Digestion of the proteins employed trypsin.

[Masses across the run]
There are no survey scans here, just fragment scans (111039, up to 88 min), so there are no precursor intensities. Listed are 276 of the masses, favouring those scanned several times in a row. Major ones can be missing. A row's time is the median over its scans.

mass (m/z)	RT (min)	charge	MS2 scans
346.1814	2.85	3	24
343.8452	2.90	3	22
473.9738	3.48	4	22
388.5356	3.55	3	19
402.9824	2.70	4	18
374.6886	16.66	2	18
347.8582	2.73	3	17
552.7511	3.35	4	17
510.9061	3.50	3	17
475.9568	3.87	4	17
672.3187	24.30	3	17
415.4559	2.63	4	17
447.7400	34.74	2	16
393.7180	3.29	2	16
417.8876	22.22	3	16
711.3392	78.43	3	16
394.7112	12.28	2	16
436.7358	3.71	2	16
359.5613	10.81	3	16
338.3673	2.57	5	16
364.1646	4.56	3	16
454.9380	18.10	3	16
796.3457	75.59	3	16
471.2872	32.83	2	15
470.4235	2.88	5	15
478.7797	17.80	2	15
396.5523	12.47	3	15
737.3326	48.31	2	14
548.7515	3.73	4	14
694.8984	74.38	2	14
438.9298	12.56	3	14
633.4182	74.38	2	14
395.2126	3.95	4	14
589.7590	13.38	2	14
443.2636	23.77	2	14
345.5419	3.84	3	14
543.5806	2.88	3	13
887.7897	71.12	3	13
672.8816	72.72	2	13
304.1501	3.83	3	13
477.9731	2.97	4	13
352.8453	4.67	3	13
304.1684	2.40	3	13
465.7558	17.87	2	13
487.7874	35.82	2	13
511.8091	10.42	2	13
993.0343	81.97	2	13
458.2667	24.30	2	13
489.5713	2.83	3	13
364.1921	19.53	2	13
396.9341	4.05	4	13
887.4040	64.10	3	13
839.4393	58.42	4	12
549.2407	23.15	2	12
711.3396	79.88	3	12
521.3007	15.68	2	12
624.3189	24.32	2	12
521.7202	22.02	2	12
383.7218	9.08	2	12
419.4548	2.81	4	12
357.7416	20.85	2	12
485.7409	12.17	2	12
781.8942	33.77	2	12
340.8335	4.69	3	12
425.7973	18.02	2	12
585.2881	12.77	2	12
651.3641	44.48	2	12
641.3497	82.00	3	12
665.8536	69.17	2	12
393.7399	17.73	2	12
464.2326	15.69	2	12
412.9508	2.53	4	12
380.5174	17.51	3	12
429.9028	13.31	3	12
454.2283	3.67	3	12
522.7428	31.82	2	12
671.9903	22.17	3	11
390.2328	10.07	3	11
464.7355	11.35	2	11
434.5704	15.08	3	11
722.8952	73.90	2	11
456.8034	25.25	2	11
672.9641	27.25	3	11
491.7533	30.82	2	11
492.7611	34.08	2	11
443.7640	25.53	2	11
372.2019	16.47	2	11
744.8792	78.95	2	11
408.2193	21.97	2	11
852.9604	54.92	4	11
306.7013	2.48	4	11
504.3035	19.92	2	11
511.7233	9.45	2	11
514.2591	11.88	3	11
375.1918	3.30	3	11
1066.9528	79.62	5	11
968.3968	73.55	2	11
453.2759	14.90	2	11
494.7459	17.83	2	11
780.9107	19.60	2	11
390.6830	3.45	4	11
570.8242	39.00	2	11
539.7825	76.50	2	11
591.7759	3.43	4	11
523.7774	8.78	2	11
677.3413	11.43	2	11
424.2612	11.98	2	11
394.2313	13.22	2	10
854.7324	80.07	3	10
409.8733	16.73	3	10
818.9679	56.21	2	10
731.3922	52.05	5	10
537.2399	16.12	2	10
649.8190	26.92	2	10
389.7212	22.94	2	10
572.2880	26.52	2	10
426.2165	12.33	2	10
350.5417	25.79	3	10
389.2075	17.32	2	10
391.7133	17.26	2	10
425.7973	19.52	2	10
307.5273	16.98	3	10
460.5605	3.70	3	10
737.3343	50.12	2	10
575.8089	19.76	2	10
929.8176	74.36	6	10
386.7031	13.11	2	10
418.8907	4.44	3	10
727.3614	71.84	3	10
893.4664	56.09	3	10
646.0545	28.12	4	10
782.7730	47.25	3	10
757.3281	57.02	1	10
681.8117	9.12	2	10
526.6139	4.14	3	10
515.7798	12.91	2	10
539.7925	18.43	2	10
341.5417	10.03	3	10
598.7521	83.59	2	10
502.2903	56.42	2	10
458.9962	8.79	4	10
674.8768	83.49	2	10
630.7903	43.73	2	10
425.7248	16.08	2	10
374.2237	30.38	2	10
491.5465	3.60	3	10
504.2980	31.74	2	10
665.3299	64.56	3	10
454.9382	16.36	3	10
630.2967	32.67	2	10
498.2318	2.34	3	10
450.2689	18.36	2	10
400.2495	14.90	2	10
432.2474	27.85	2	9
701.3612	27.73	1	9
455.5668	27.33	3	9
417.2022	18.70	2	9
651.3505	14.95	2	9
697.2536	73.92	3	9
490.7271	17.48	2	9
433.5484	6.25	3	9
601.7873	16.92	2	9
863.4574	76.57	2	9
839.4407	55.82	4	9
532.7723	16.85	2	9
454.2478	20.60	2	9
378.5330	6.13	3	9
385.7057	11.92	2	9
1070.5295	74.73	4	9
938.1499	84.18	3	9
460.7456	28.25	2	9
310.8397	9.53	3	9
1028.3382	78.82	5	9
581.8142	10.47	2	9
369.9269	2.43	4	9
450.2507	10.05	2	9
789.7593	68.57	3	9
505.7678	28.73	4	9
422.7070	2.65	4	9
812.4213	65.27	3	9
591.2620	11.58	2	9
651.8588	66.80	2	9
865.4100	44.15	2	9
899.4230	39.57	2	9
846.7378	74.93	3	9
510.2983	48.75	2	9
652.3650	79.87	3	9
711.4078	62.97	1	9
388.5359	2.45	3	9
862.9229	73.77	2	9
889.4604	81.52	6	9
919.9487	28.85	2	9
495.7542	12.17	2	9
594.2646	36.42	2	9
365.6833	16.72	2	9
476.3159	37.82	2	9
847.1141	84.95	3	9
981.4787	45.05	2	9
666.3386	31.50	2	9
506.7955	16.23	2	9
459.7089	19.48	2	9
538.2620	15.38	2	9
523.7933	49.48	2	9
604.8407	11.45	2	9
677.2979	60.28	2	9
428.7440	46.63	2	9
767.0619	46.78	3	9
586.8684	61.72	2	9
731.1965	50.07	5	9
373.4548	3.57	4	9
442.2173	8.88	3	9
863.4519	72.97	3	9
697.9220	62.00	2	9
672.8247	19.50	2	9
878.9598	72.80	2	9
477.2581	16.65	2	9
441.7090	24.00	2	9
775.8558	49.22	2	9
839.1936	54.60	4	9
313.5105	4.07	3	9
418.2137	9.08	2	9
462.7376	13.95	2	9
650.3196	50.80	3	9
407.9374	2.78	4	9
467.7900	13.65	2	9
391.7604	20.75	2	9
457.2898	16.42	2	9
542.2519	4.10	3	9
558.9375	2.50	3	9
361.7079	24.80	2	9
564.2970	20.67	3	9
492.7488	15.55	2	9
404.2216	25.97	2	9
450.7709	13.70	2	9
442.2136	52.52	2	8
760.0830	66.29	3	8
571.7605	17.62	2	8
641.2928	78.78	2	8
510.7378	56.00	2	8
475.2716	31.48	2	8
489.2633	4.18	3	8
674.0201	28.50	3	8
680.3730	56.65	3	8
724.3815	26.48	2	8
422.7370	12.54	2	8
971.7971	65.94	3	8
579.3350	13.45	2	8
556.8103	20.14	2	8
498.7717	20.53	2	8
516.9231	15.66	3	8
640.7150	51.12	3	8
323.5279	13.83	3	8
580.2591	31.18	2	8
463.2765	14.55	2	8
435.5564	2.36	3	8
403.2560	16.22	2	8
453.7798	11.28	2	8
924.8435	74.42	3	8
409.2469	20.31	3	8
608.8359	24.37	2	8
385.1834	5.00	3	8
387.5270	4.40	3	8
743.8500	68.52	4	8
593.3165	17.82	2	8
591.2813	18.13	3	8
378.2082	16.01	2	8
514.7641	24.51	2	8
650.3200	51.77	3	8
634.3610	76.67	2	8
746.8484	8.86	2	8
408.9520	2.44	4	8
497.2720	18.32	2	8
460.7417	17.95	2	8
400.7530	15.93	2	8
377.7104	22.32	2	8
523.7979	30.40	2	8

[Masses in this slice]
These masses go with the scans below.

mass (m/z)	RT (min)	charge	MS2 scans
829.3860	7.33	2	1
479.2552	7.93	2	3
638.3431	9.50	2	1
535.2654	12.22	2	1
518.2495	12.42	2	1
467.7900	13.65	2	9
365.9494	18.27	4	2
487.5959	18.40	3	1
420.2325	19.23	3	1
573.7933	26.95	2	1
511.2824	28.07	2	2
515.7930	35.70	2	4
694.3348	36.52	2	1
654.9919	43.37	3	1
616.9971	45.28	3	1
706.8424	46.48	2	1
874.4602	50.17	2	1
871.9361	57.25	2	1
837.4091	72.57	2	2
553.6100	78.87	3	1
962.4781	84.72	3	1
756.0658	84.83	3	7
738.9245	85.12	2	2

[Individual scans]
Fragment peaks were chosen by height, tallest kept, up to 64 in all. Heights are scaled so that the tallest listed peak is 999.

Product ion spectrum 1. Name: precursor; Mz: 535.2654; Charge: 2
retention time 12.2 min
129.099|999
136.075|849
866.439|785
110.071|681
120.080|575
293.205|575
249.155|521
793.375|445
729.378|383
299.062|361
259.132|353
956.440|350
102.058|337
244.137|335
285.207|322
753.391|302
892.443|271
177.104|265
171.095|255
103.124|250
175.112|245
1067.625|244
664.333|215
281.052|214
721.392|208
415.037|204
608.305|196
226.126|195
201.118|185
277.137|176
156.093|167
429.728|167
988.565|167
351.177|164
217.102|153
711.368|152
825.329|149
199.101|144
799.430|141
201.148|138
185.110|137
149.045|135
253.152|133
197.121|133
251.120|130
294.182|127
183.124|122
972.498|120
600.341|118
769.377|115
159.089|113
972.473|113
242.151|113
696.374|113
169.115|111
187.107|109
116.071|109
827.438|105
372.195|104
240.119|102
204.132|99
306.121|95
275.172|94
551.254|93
Assignments:
136.075 imm. Y
187.107 y2-NH3
204.132 y2
275.172 y3
551.254 y5
664.333 y6
729.378 y7-CH4SO
793.375 y7
892.443 y8-CH4SO
956.440 y8
Ranking: {"IYELM(+15.99)EAGK": "99%"}

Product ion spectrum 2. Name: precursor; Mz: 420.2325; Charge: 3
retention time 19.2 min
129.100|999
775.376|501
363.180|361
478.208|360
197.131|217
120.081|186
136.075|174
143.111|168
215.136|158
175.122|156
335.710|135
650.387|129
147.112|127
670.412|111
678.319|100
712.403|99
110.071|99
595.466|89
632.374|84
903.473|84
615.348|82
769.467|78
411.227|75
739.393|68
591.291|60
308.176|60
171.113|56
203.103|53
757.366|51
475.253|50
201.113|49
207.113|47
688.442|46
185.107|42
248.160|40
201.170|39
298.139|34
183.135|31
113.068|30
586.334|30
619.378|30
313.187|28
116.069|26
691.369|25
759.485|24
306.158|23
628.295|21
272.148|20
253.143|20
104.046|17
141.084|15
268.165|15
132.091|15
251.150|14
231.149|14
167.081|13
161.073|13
Assignments:
175.122 y1
215.136 a2
306.158 y2
313.187 KPS internal
363.180 y3
478.208 y4
591.291 y5
650.387 b6-H2O
678.319 y6
757.366 y7-H2O
775.376 y7
903.473 y8
Ranking: {"EIIKPSIDGMR": "99%"}

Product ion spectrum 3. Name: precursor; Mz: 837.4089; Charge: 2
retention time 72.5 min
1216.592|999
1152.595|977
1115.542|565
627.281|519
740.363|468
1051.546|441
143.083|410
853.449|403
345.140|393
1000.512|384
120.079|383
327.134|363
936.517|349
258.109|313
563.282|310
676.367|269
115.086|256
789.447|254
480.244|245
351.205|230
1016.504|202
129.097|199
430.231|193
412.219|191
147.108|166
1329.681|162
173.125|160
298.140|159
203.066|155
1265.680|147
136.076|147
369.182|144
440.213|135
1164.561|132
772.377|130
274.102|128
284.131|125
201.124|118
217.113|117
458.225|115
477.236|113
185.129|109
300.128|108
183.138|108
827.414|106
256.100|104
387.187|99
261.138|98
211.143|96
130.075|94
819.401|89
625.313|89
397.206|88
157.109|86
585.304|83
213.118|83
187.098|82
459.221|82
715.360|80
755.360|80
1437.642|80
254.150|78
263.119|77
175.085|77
Assignments:
115.086 a2
120.079 imm. F
143.083 b2
201.124 SL internal
203.066 DS internal
258.109 b3
274.102 ADS internal
327.134 b4-H2O
345.140 b4
351.205 y3
387.187 ADSL internal
430.231 a5
440.213 b5-H2O
458.225 b5
477.236 LTDF internal
480.244 y4
563.282 y5-CH4SO
627.281 y5
676.367 y6-CH4SO
740.363 y6
789.447 y7-CH4SO
853.449 y7
936.517 y8-CH4SO
1000.512 y8
1051.546 y9-CH4SO
1115.542 y9
1152.595 y10-CH4SO
1216.592 y10
1265.680 y11-CH4SO
1329.681 y11
Ranking: {"AADSLTDFLIM(+15.99)EGFK": "99%"}

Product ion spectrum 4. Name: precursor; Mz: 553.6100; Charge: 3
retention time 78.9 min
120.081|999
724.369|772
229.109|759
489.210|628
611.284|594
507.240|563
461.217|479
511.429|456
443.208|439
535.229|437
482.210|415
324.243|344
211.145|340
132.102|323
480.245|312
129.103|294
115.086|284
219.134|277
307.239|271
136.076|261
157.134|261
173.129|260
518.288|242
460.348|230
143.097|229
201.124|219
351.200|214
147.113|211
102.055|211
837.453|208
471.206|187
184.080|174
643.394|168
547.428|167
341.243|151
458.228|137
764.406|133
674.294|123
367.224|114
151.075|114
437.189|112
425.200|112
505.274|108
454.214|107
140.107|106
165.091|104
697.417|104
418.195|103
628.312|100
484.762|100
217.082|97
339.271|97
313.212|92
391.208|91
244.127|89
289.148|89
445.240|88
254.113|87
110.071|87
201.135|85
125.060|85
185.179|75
Assignments:
102.055 imm. E
115.086 a2
120.081 imm. F
129.103 y1-H2O
147.113 y1
351.200 y3
458.228 b5
480.245 y4
611.284 y5
674.294 b7
724.369 y6
837.453 y7
Ranking: {"AADSLTDFLIMEGFK at M+1": "99%"}

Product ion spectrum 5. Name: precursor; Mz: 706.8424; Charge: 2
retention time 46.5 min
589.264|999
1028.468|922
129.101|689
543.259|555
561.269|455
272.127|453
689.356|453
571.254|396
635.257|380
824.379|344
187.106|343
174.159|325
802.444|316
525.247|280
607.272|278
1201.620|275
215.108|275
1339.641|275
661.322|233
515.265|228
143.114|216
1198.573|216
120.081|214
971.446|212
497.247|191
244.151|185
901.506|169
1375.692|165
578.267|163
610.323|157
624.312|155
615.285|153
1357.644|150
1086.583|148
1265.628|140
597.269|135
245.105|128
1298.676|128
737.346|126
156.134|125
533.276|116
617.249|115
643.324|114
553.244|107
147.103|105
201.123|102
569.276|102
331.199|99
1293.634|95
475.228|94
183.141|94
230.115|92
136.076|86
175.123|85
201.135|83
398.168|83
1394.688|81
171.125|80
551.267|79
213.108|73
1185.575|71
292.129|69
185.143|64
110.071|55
Assignments:
120.081 imm. F
129.101 y1-H2O
187.106 a2
272.127 b3
292.129 GFS internal
331.199 y3
737.346 y7
824.379 y8
971.446 y9
1028.468 y10
1198.573 y12
Ranking: {"DVGIGFSFSGDSPK": "90%"}

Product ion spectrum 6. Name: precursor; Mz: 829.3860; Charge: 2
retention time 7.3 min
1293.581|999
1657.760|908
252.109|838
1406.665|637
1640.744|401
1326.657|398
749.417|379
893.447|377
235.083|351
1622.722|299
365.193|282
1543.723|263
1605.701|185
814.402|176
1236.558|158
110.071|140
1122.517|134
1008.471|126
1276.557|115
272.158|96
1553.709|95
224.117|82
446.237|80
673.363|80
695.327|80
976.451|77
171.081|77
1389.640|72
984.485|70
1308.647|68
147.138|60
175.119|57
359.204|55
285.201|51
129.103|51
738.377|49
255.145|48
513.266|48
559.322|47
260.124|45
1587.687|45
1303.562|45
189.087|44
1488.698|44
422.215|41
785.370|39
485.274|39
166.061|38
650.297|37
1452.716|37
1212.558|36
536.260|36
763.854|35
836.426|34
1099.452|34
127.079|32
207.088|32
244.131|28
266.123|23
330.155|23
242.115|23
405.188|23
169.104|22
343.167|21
Assignments:
110.071 imm. H
175.119 y1
224.117 a2
235.083 b2-NH3
252.109 b2
255.145 y2-NH3
359.204 y3
365.193 b3
405.188 b4-NH3
422.215 b4
446.237 y4
536.260 b5
559.322 y5
650.297 b6
673.363 y6
695.327 y13-NH3^2
763.854 y14-NH3^2
836.426 y7
893.447 y8
1008.471 y9
1099.452 b10
1122.517 y10
1236.558 y11
1276.557 y12-NH3
1293.581 y12
1389.640 y13-NH3
1406.665 y13
1543.723 y14
1657.760 prec
Ranking: {"NHLGNNDGYNLSSPR": "99%"}

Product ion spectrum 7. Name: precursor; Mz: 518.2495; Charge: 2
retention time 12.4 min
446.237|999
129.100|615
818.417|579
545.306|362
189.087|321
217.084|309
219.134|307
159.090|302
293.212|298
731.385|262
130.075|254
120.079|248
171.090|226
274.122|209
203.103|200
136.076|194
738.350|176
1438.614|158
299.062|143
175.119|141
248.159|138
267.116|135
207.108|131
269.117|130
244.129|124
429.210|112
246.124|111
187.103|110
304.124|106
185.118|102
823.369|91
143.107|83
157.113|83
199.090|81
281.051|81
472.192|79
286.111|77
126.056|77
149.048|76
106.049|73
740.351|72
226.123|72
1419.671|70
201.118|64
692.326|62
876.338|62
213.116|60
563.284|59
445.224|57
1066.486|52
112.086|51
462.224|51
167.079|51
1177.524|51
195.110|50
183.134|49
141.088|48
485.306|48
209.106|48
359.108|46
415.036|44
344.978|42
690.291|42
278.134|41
Assignments:
112.086 imm. R-NH3
159.090 imm. W
175.119 y1
189.087 a2
217.084 b2
429.210 y4-NH3
446.237 y4
545.306 y5
731.385 y6
818.417 y7
Ranking: {"SESWVPSSR at M+1": "99%"}

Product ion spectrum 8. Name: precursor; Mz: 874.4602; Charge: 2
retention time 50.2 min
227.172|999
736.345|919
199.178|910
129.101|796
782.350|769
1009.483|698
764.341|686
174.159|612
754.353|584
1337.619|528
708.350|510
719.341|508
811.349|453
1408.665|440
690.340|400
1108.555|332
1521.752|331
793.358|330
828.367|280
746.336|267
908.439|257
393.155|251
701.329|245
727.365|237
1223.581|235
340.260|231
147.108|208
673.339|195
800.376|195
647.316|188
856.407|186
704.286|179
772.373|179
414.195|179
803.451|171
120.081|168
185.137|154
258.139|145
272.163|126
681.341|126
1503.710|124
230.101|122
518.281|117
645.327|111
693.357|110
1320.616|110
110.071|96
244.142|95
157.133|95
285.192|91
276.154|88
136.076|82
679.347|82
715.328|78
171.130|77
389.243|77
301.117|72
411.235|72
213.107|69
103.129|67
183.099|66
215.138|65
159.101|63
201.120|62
Assignments:
120.081 imm. F
129.101 y1-H2O
199.178 a2
227.172 b2
276.154 y2
301.117 AND internal
340.260 b3
389.243 y3
518.281 y4
647.316 y5
908.439 y7
1009.483 y8
1108.555 y9
1223.581 y10
1320.616 y11-NH3
1337.619 y11
1408.665 y12
1503.710 y13-H2O
1521.752 y13
Ranking: {"IILANDVTNFEEIEK": "99%"}

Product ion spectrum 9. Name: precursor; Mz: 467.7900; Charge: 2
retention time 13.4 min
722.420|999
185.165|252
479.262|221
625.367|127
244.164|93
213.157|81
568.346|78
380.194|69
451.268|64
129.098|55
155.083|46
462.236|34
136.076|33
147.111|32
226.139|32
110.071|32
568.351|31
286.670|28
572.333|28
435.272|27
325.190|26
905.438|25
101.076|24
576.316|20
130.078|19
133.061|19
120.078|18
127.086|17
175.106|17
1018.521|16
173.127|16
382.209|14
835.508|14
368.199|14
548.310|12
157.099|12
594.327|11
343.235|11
Assignments:
127.086 PG-CO internal
147.111 y1
155.083 PG internal
185.165 a2
213.157 b2
244.164 y2
325.190 PQV internal
343.235 y3
380.194 PGPQ internal
382.209 GPQV internal
479.262 PGPQV internal
568.346 y5
576.316 PGPQVP internal
625.367 y6
722.420 y7
835.508 y8
Ranking: {"VLPGPQVPK": "99%"}

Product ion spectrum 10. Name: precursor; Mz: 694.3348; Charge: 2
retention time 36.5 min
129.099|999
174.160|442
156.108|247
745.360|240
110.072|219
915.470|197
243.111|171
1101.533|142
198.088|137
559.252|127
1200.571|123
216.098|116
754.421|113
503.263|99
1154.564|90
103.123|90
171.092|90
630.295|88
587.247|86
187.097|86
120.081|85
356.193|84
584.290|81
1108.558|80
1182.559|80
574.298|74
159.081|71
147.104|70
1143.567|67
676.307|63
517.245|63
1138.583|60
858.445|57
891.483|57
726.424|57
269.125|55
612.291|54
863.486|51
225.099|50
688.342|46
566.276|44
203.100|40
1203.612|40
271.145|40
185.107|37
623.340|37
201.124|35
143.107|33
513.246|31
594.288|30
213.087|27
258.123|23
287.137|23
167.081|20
Assignments:
110.072 imm. H
120.081 imm. F
198.088 b3-H2O
216.098 b3
225.099 y2-H2O
243.111 y2
269.125 b4-H2O
287.137 b4
356.193 y3
503.263 y4
574.298 y5
688.342 y6
745.360 y7
858.445 y8
915.470 y9
1101.533 y11
1154.564 y12-H2O
Ranking: {"GASAGEGLGNAFLSH": "99%"}

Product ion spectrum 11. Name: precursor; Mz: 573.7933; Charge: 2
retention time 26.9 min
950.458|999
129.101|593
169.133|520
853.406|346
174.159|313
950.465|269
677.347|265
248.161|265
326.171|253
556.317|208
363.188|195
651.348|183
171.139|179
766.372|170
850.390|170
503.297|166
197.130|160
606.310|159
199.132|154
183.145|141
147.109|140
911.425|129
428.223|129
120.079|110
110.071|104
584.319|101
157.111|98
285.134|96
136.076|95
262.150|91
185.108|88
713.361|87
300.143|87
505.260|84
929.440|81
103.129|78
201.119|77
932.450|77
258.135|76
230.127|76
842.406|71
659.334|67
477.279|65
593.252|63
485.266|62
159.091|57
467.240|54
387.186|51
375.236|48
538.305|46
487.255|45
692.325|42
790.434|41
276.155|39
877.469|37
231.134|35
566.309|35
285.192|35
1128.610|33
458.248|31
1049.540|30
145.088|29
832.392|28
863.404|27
Assignments:
120.079 imm. F
169.133 a2
197.130 b2
262.150 y2
326.171 y5^2
375.236 y3
487.255 y4-NH3
651.348 y5
766.372 y6
853.406 y7
932.450 y8-H2O
950.458 y8
1049.540 y9
Ranking: {"PVPSDFEISR": "99%"}

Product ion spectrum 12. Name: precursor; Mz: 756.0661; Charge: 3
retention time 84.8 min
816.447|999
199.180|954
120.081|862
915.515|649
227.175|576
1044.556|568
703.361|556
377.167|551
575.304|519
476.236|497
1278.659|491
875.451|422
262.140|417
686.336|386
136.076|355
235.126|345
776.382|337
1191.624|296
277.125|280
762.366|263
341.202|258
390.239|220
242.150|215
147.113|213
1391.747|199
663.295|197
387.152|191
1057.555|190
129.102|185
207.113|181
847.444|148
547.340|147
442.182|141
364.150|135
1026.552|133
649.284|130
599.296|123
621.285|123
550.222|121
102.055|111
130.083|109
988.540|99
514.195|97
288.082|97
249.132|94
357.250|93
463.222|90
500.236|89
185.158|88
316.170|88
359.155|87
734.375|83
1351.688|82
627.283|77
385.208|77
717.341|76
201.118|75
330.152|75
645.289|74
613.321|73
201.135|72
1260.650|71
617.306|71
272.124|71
Assignments:
102.055 imm. E
120.081 imm. F
129.102 y1-H2O
136.076 imm. Y
147.113 y1
199.180 a2
227.175 b2
242.150 LQ internal
262.140 y2
272.124 DGV internal
288.082 DDG internal
359.155 y3-H2O
364.150 SFE internal
377.167 y3
385.208 DGVL internal
387.152 VDDG internal
390.239 b3
463.222 SFEV internal
476.236 y4
575.304 y5
686.336 y6-NH3
703.361 y6
776.382 b7
816.447 y7
875.451 b8
915.515 y8
988.540 b9
1026.552 y9-H2O
1044.556 y9
1057.555 b10-H2O
1191.624 y10
1260.650 y11-H2O
1278.659 y11
1351.688 b12
1391.747 y12
Ranking: {"IIYVDDGVLSFEVLQVVDDK": "99%"}

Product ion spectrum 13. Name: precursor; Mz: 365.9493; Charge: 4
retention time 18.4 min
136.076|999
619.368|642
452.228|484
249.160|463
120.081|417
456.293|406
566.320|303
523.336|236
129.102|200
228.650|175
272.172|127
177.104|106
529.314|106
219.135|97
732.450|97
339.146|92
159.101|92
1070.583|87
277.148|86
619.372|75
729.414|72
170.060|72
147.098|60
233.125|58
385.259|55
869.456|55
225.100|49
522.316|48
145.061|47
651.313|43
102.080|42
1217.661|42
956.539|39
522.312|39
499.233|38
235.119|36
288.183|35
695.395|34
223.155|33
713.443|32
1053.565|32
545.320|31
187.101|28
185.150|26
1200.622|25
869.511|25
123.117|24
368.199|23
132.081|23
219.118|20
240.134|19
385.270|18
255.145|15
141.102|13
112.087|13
Assignments:
112.087 imm. R-NH3
120.081 imm. F
255.145 y2-NH3
272.172 y2
385.259 y3
452.228 NSHI internal
522.316 y4
619.368 y5
732.450 y6
869.511 y7
956.539 y8
1053.565 y9-NH3
1070.583 y9
1200.622 y10-NH3
1217.661 y10
Ranking: {"VSGFNSHIPHIPR": "99%"}

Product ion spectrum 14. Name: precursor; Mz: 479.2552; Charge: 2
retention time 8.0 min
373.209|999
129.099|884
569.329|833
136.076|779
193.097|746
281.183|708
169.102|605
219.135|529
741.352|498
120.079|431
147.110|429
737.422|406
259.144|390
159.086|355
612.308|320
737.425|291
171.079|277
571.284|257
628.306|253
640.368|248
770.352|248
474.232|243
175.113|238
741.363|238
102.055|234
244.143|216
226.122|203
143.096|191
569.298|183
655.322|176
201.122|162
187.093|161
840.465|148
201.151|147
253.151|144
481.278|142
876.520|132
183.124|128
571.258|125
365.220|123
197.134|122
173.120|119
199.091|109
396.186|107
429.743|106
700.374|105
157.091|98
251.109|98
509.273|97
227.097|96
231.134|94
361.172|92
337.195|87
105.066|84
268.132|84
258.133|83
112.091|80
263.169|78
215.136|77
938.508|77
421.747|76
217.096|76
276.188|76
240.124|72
Assignments:
102.055 imm. E
136.076 imm. Y
147.110 y1
193.097 a2
365.220 PAPV internal
373.209 y3
569.329 y5
640.368 y6
737.422 y7
Ranking: {"GYPAPVPEK": "99%"}

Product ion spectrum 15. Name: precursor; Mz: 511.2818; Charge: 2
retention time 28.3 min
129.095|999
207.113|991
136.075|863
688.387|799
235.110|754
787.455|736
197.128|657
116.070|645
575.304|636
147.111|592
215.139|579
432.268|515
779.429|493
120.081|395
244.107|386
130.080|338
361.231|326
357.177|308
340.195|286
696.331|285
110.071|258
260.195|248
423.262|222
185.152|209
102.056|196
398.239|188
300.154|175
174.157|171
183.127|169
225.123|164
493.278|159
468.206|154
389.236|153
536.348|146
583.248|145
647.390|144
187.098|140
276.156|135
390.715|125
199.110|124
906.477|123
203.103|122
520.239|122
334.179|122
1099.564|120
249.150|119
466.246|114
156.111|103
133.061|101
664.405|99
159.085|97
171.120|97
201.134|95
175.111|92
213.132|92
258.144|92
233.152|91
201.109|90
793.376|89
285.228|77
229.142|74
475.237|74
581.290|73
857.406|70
Assignments:
102.056 imm. E
136.075 imm. Y
147.111 y1
207.113 a2
235.110 b2
258.144 y2-H2O
276.156 y2
300.154 IGE internal
334.179 b3
389.236 y3
575.304 y5
688.387 y6
787.455 y7
Ranking: {"AYVIGELEK": "99%"}

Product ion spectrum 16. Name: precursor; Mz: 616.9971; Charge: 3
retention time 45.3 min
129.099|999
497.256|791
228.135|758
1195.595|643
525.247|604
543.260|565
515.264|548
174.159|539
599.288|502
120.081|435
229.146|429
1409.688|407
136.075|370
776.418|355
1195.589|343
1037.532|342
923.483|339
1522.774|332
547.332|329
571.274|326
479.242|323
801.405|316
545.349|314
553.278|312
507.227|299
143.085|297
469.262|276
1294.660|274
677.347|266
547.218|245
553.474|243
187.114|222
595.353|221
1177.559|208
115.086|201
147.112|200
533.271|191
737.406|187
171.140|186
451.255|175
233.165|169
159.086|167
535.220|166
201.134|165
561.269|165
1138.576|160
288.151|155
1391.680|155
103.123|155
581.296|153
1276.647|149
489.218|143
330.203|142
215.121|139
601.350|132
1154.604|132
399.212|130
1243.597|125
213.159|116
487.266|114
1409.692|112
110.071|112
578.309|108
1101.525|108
Assignments:
120.081 imm. F
147.112 y1
228.135 b3
677.347 y6
776.418 y7
923.483 y8
1037.532 y9
1138.576 y10
1195.595 y11
1276.647 y12-H2O
1294.660 y12
1391.680 y13-H2O
1409.692 y13
1522.774 y14
Ranking: {"GAVVIDVGTNFVEDASKK": "99%"}

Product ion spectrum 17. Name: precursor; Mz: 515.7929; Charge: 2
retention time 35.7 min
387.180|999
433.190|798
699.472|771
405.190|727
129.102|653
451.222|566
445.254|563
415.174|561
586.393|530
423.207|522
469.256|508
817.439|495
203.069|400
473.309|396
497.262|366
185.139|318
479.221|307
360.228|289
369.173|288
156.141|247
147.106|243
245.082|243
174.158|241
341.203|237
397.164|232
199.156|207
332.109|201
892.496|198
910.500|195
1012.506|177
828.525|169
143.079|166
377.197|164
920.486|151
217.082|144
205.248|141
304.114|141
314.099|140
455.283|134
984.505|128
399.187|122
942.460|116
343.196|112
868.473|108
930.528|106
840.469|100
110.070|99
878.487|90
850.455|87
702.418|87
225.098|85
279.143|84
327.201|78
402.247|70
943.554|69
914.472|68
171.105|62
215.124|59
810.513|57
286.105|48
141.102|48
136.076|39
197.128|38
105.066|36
Assignments:
129.102 y1-H2O
203.069 b2
304.114 a3
314.099 b3-H2O
332.109 b3
343.196 y3-NH3
360.228 y3
473.309 y4
586.393 y5
699.472 y6
810.513 y7-H2O
828.525 y7
943.554 y8
Ranking: {"SN(+0.98)ELLINVK": "99%"}

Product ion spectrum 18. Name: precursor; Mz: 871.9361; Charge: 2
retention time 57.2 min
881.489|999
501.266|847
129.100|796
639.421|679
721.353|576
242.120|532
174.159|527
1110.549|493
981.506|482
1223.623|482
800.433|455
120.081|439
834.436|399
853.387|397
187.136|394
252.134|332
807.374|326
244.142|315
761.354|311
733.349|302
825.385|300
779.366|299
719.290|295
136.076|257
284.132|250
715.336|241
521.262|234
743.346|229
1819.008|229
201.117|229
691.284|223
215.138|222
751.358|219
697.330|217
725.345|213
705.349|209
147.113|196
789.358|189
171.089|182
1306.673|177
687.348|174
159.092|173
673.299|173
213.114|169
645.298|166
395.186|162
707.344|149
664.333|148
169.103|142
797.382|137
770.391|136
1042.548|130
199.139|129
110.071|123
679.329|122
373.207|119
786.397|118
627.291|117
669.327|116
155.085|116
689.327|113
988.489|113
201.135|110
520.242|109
Assignments:
120.081 imm. F
136.076 imm. Y
147.113 y1
373.207 b4
501.266 y5
520.242 b5
664.333 y6
721.353 y7
834.436 y8
981.506 y9
1110.549 y10
1223.623 y11
1306.673 y12-CH4SO
Ranking: {"STALM(+15.99)LEFLGYPDAAK": "99%"}

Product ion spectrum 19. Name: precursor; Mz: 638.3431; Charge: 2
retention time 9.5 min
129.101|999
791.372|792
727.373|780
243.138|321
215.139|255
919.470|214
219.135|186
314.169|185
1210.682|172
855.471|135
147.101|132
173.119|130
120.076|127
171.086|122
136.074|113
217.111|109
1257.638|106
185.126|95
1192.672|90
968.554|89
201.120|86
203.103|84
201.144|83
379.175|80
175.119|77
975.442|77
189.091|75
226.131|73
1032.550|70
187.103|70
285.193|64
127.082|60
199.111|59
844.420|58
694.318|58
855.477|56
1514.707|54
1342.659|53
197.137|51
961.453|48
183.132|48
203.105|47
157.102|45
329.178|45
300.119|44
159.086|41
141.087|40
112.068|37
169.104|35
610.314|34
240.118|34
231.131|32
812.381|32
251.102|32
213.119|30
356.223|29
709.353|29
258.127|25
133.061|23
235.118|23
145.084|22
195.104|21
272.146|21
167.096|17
Assignments:
175.119 y1
215.139 a2
379.175 y3
694.318 y6
727.373 y7-CH4SO
791.372 y7
855.471 y8-CH4SO
919.470 y8
968.554 y9-CH4SO
1032.550 y9
Ranking: {"EIIKPSIDGM(+15.99)R at M+1": "99%"}

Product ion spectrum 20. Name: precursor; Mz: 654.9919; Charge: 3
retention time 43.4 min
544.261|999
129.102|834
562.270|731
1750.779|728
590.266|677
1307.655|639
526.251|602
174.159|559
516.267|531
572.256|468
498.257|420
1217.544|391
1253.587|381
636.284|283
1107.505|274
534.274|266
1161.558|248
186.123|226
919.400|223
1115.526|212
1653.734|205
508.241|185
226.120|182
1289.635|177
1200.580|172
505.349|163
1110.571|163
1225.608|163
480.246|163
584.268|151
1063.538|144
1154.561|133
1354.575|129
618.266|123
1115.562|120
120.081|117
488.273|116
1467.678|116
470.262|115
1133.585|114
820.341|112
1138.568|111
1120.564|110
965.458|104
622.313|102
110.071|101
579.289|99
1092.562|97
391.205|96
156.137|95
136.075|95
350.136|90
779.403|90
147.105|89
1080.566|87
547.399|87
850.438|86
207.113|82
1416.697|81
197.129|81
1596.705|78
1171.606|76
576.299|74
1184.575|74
Assignments:
129.102 y1-H2O
136.075 imm. Y
480.246 a5
508.241 b5
820.341 y7
919.400 y8
1115.526 y10
Ranking: {"TGSYVPQLPVVEDEEGNK at M+2": "60%"}

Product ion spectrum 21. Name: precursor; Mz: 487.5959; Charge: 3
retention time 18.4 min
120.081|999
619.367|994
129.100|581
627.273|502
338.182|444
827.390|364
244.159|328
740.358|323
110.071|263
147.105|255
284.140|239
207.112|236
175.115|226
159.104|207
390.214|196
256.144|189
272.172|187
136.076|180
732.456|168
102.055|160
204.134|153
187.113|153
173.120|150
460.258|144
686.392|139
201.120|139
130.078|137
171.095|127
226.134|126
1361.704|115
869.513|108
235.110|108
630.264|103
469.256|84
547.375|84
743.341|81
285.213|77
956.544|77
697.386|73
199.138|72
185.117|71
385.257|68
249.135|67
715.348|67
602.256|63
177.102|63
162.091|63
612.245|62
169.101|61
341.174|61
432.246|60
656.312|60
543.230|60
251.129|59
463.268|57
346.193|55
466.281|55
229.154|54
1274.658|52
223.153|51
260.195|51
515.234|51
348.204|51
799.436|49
The same neutral mass as scan 13, at another charge and at about the same time. The peaks in common include scan 13's y2, y3, y5, y6, y7 and y8.
Assignments:
110.071 imm. H
120.081 imm. F
272.172 y2
338.182 SHI internal
348.204 HIP internal
385.257 y3
619.367 y5
732.456 y6
869.513 y7
956.544 y8
1361.704 y12
Ranking: {"VSGFNSHIPHIPR": "99%"}

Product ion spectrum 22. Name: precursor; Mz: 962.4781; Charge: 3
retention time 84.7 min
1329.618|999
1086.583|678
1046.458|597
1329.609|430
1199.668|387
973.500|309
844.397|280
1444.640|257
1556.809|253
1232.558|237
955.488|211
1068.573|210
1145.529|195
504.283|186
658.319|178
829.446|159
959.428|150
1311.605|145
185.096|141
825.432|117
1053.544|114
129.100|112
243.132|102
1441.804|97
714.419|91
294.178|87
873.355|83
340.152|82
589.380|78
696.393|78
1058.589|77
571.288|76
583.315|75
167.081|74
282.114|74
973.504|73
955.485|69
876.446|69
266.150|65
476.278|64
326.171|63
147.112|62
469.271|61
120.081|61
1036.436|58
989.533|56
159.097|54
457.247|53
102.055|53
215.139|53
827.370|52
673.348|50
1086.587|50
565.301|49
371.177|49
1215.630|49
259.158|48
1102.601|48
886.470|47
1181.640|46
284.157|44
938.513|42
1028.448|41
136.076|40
Assignments:
102.055 imm. E
120.081 imm. F
136.076 imm. Y
147.112 y1
215.139 IE-CO internal
243.132 IE internal
294.178 y2
326.171 DLP internal
457.247 y3
504.283 b4
571.288 y4
658.319 y5
714.419 b6
827.370 y6-NH3
829.446 b7
844.397 y6
886.470 b8
955.488 b9-H2O
959.428 y7
973.500 b9
1028.448 y8-H2O
1046.458 y8
1058.589 a10
1068.573 b10-H2O
1086.583 b10
1145.529 y9
1199.668 b11
1232.558 y10
1311.605 y11-H2O
1329.609 y11
1441.804 b13
1444.640 y12
1556.809 b14
Ranking: {"KFDLPLDGSLIEIDPSVSDWSNYFK": "99%"}

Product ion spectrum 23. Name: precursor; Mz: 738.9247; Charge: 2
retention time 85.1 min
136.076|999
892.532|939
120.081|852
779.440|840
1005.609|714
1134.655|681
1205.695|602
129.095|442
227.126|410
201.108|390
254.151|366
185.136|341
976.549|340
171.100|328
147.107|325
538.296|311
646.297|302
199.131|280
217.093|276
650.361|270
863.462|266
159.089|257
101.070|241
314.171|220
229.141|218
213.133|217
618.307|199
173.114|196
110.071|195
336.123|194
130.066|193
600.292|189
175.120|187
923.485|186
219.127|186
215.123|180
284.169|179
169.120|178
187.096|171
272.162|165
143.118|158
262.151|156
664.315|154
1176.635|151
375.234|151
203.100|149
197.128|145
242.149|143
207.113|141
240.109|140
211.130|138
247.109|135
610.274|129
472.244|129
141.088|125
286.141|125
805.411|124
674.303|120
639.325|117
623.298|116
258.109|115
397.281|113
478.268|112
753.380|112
Assignments:
101.070 imm. Q
136.076 imm. Y
175.120 y1
254.151 b3-H2O
262.151 y2
272.162 b3
314.171 IAE internal
375.234 y3
472.244 b5
538.296 y4
779.440 y6
892.532 y7
1005.609 y8
1134.655 y9
1205.695 y10
Ranking: {"ASIAELIQLYISR": "99%"}

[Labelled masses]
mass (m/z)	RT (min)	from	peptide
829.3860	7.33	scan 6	NHLGNNDGYNLSSPR
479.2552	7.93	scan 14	GYPAPVPEK
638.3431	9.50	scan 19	EIIKPSIDGM(+15.99)R at M+1
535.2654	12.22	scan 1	IYELM(+15.99)EAGK
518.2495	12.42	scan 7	SESWVPSSR at M+1
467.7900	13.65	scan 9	VLPGPQVPK
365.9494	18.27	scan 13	VSGFNSHIPHIPR
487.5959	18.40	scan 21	VSGFNSHIPHIPR
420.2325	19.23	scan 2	EIIKPSIDGMR
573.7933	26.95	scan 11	PVPSDFEISR
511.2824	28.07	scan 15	AYVIGELEK
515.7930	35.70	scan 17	SN(+0.98)ELLINVK
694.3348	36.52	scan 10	GASAGEGLGNAFLSH
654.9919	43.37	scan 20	TGSYVPQLPVVEDEEGNK at M+2 (uncertain)
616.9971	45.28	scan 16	GAVVIDVGTNFVEDASKK
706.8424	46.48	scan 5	DVGIGFSFSGDSPK
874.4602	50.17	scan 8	IILANDVTNFEEIEK
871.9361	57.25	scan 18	STALM(+15.99)LEFLGYPDAAK
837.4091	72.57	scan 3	AADSLTDFLIM(+15.99)EGFK
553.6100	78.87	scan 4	AADSLTDFLIMEGFK at M+1
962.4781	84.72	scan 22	KFDLPLDGSLIEIDPSVSDWSNYFK
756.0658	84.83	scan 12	IIYVDDGVLSFEVLQVVDDK
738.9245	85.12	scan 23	ASIAELIQLYISR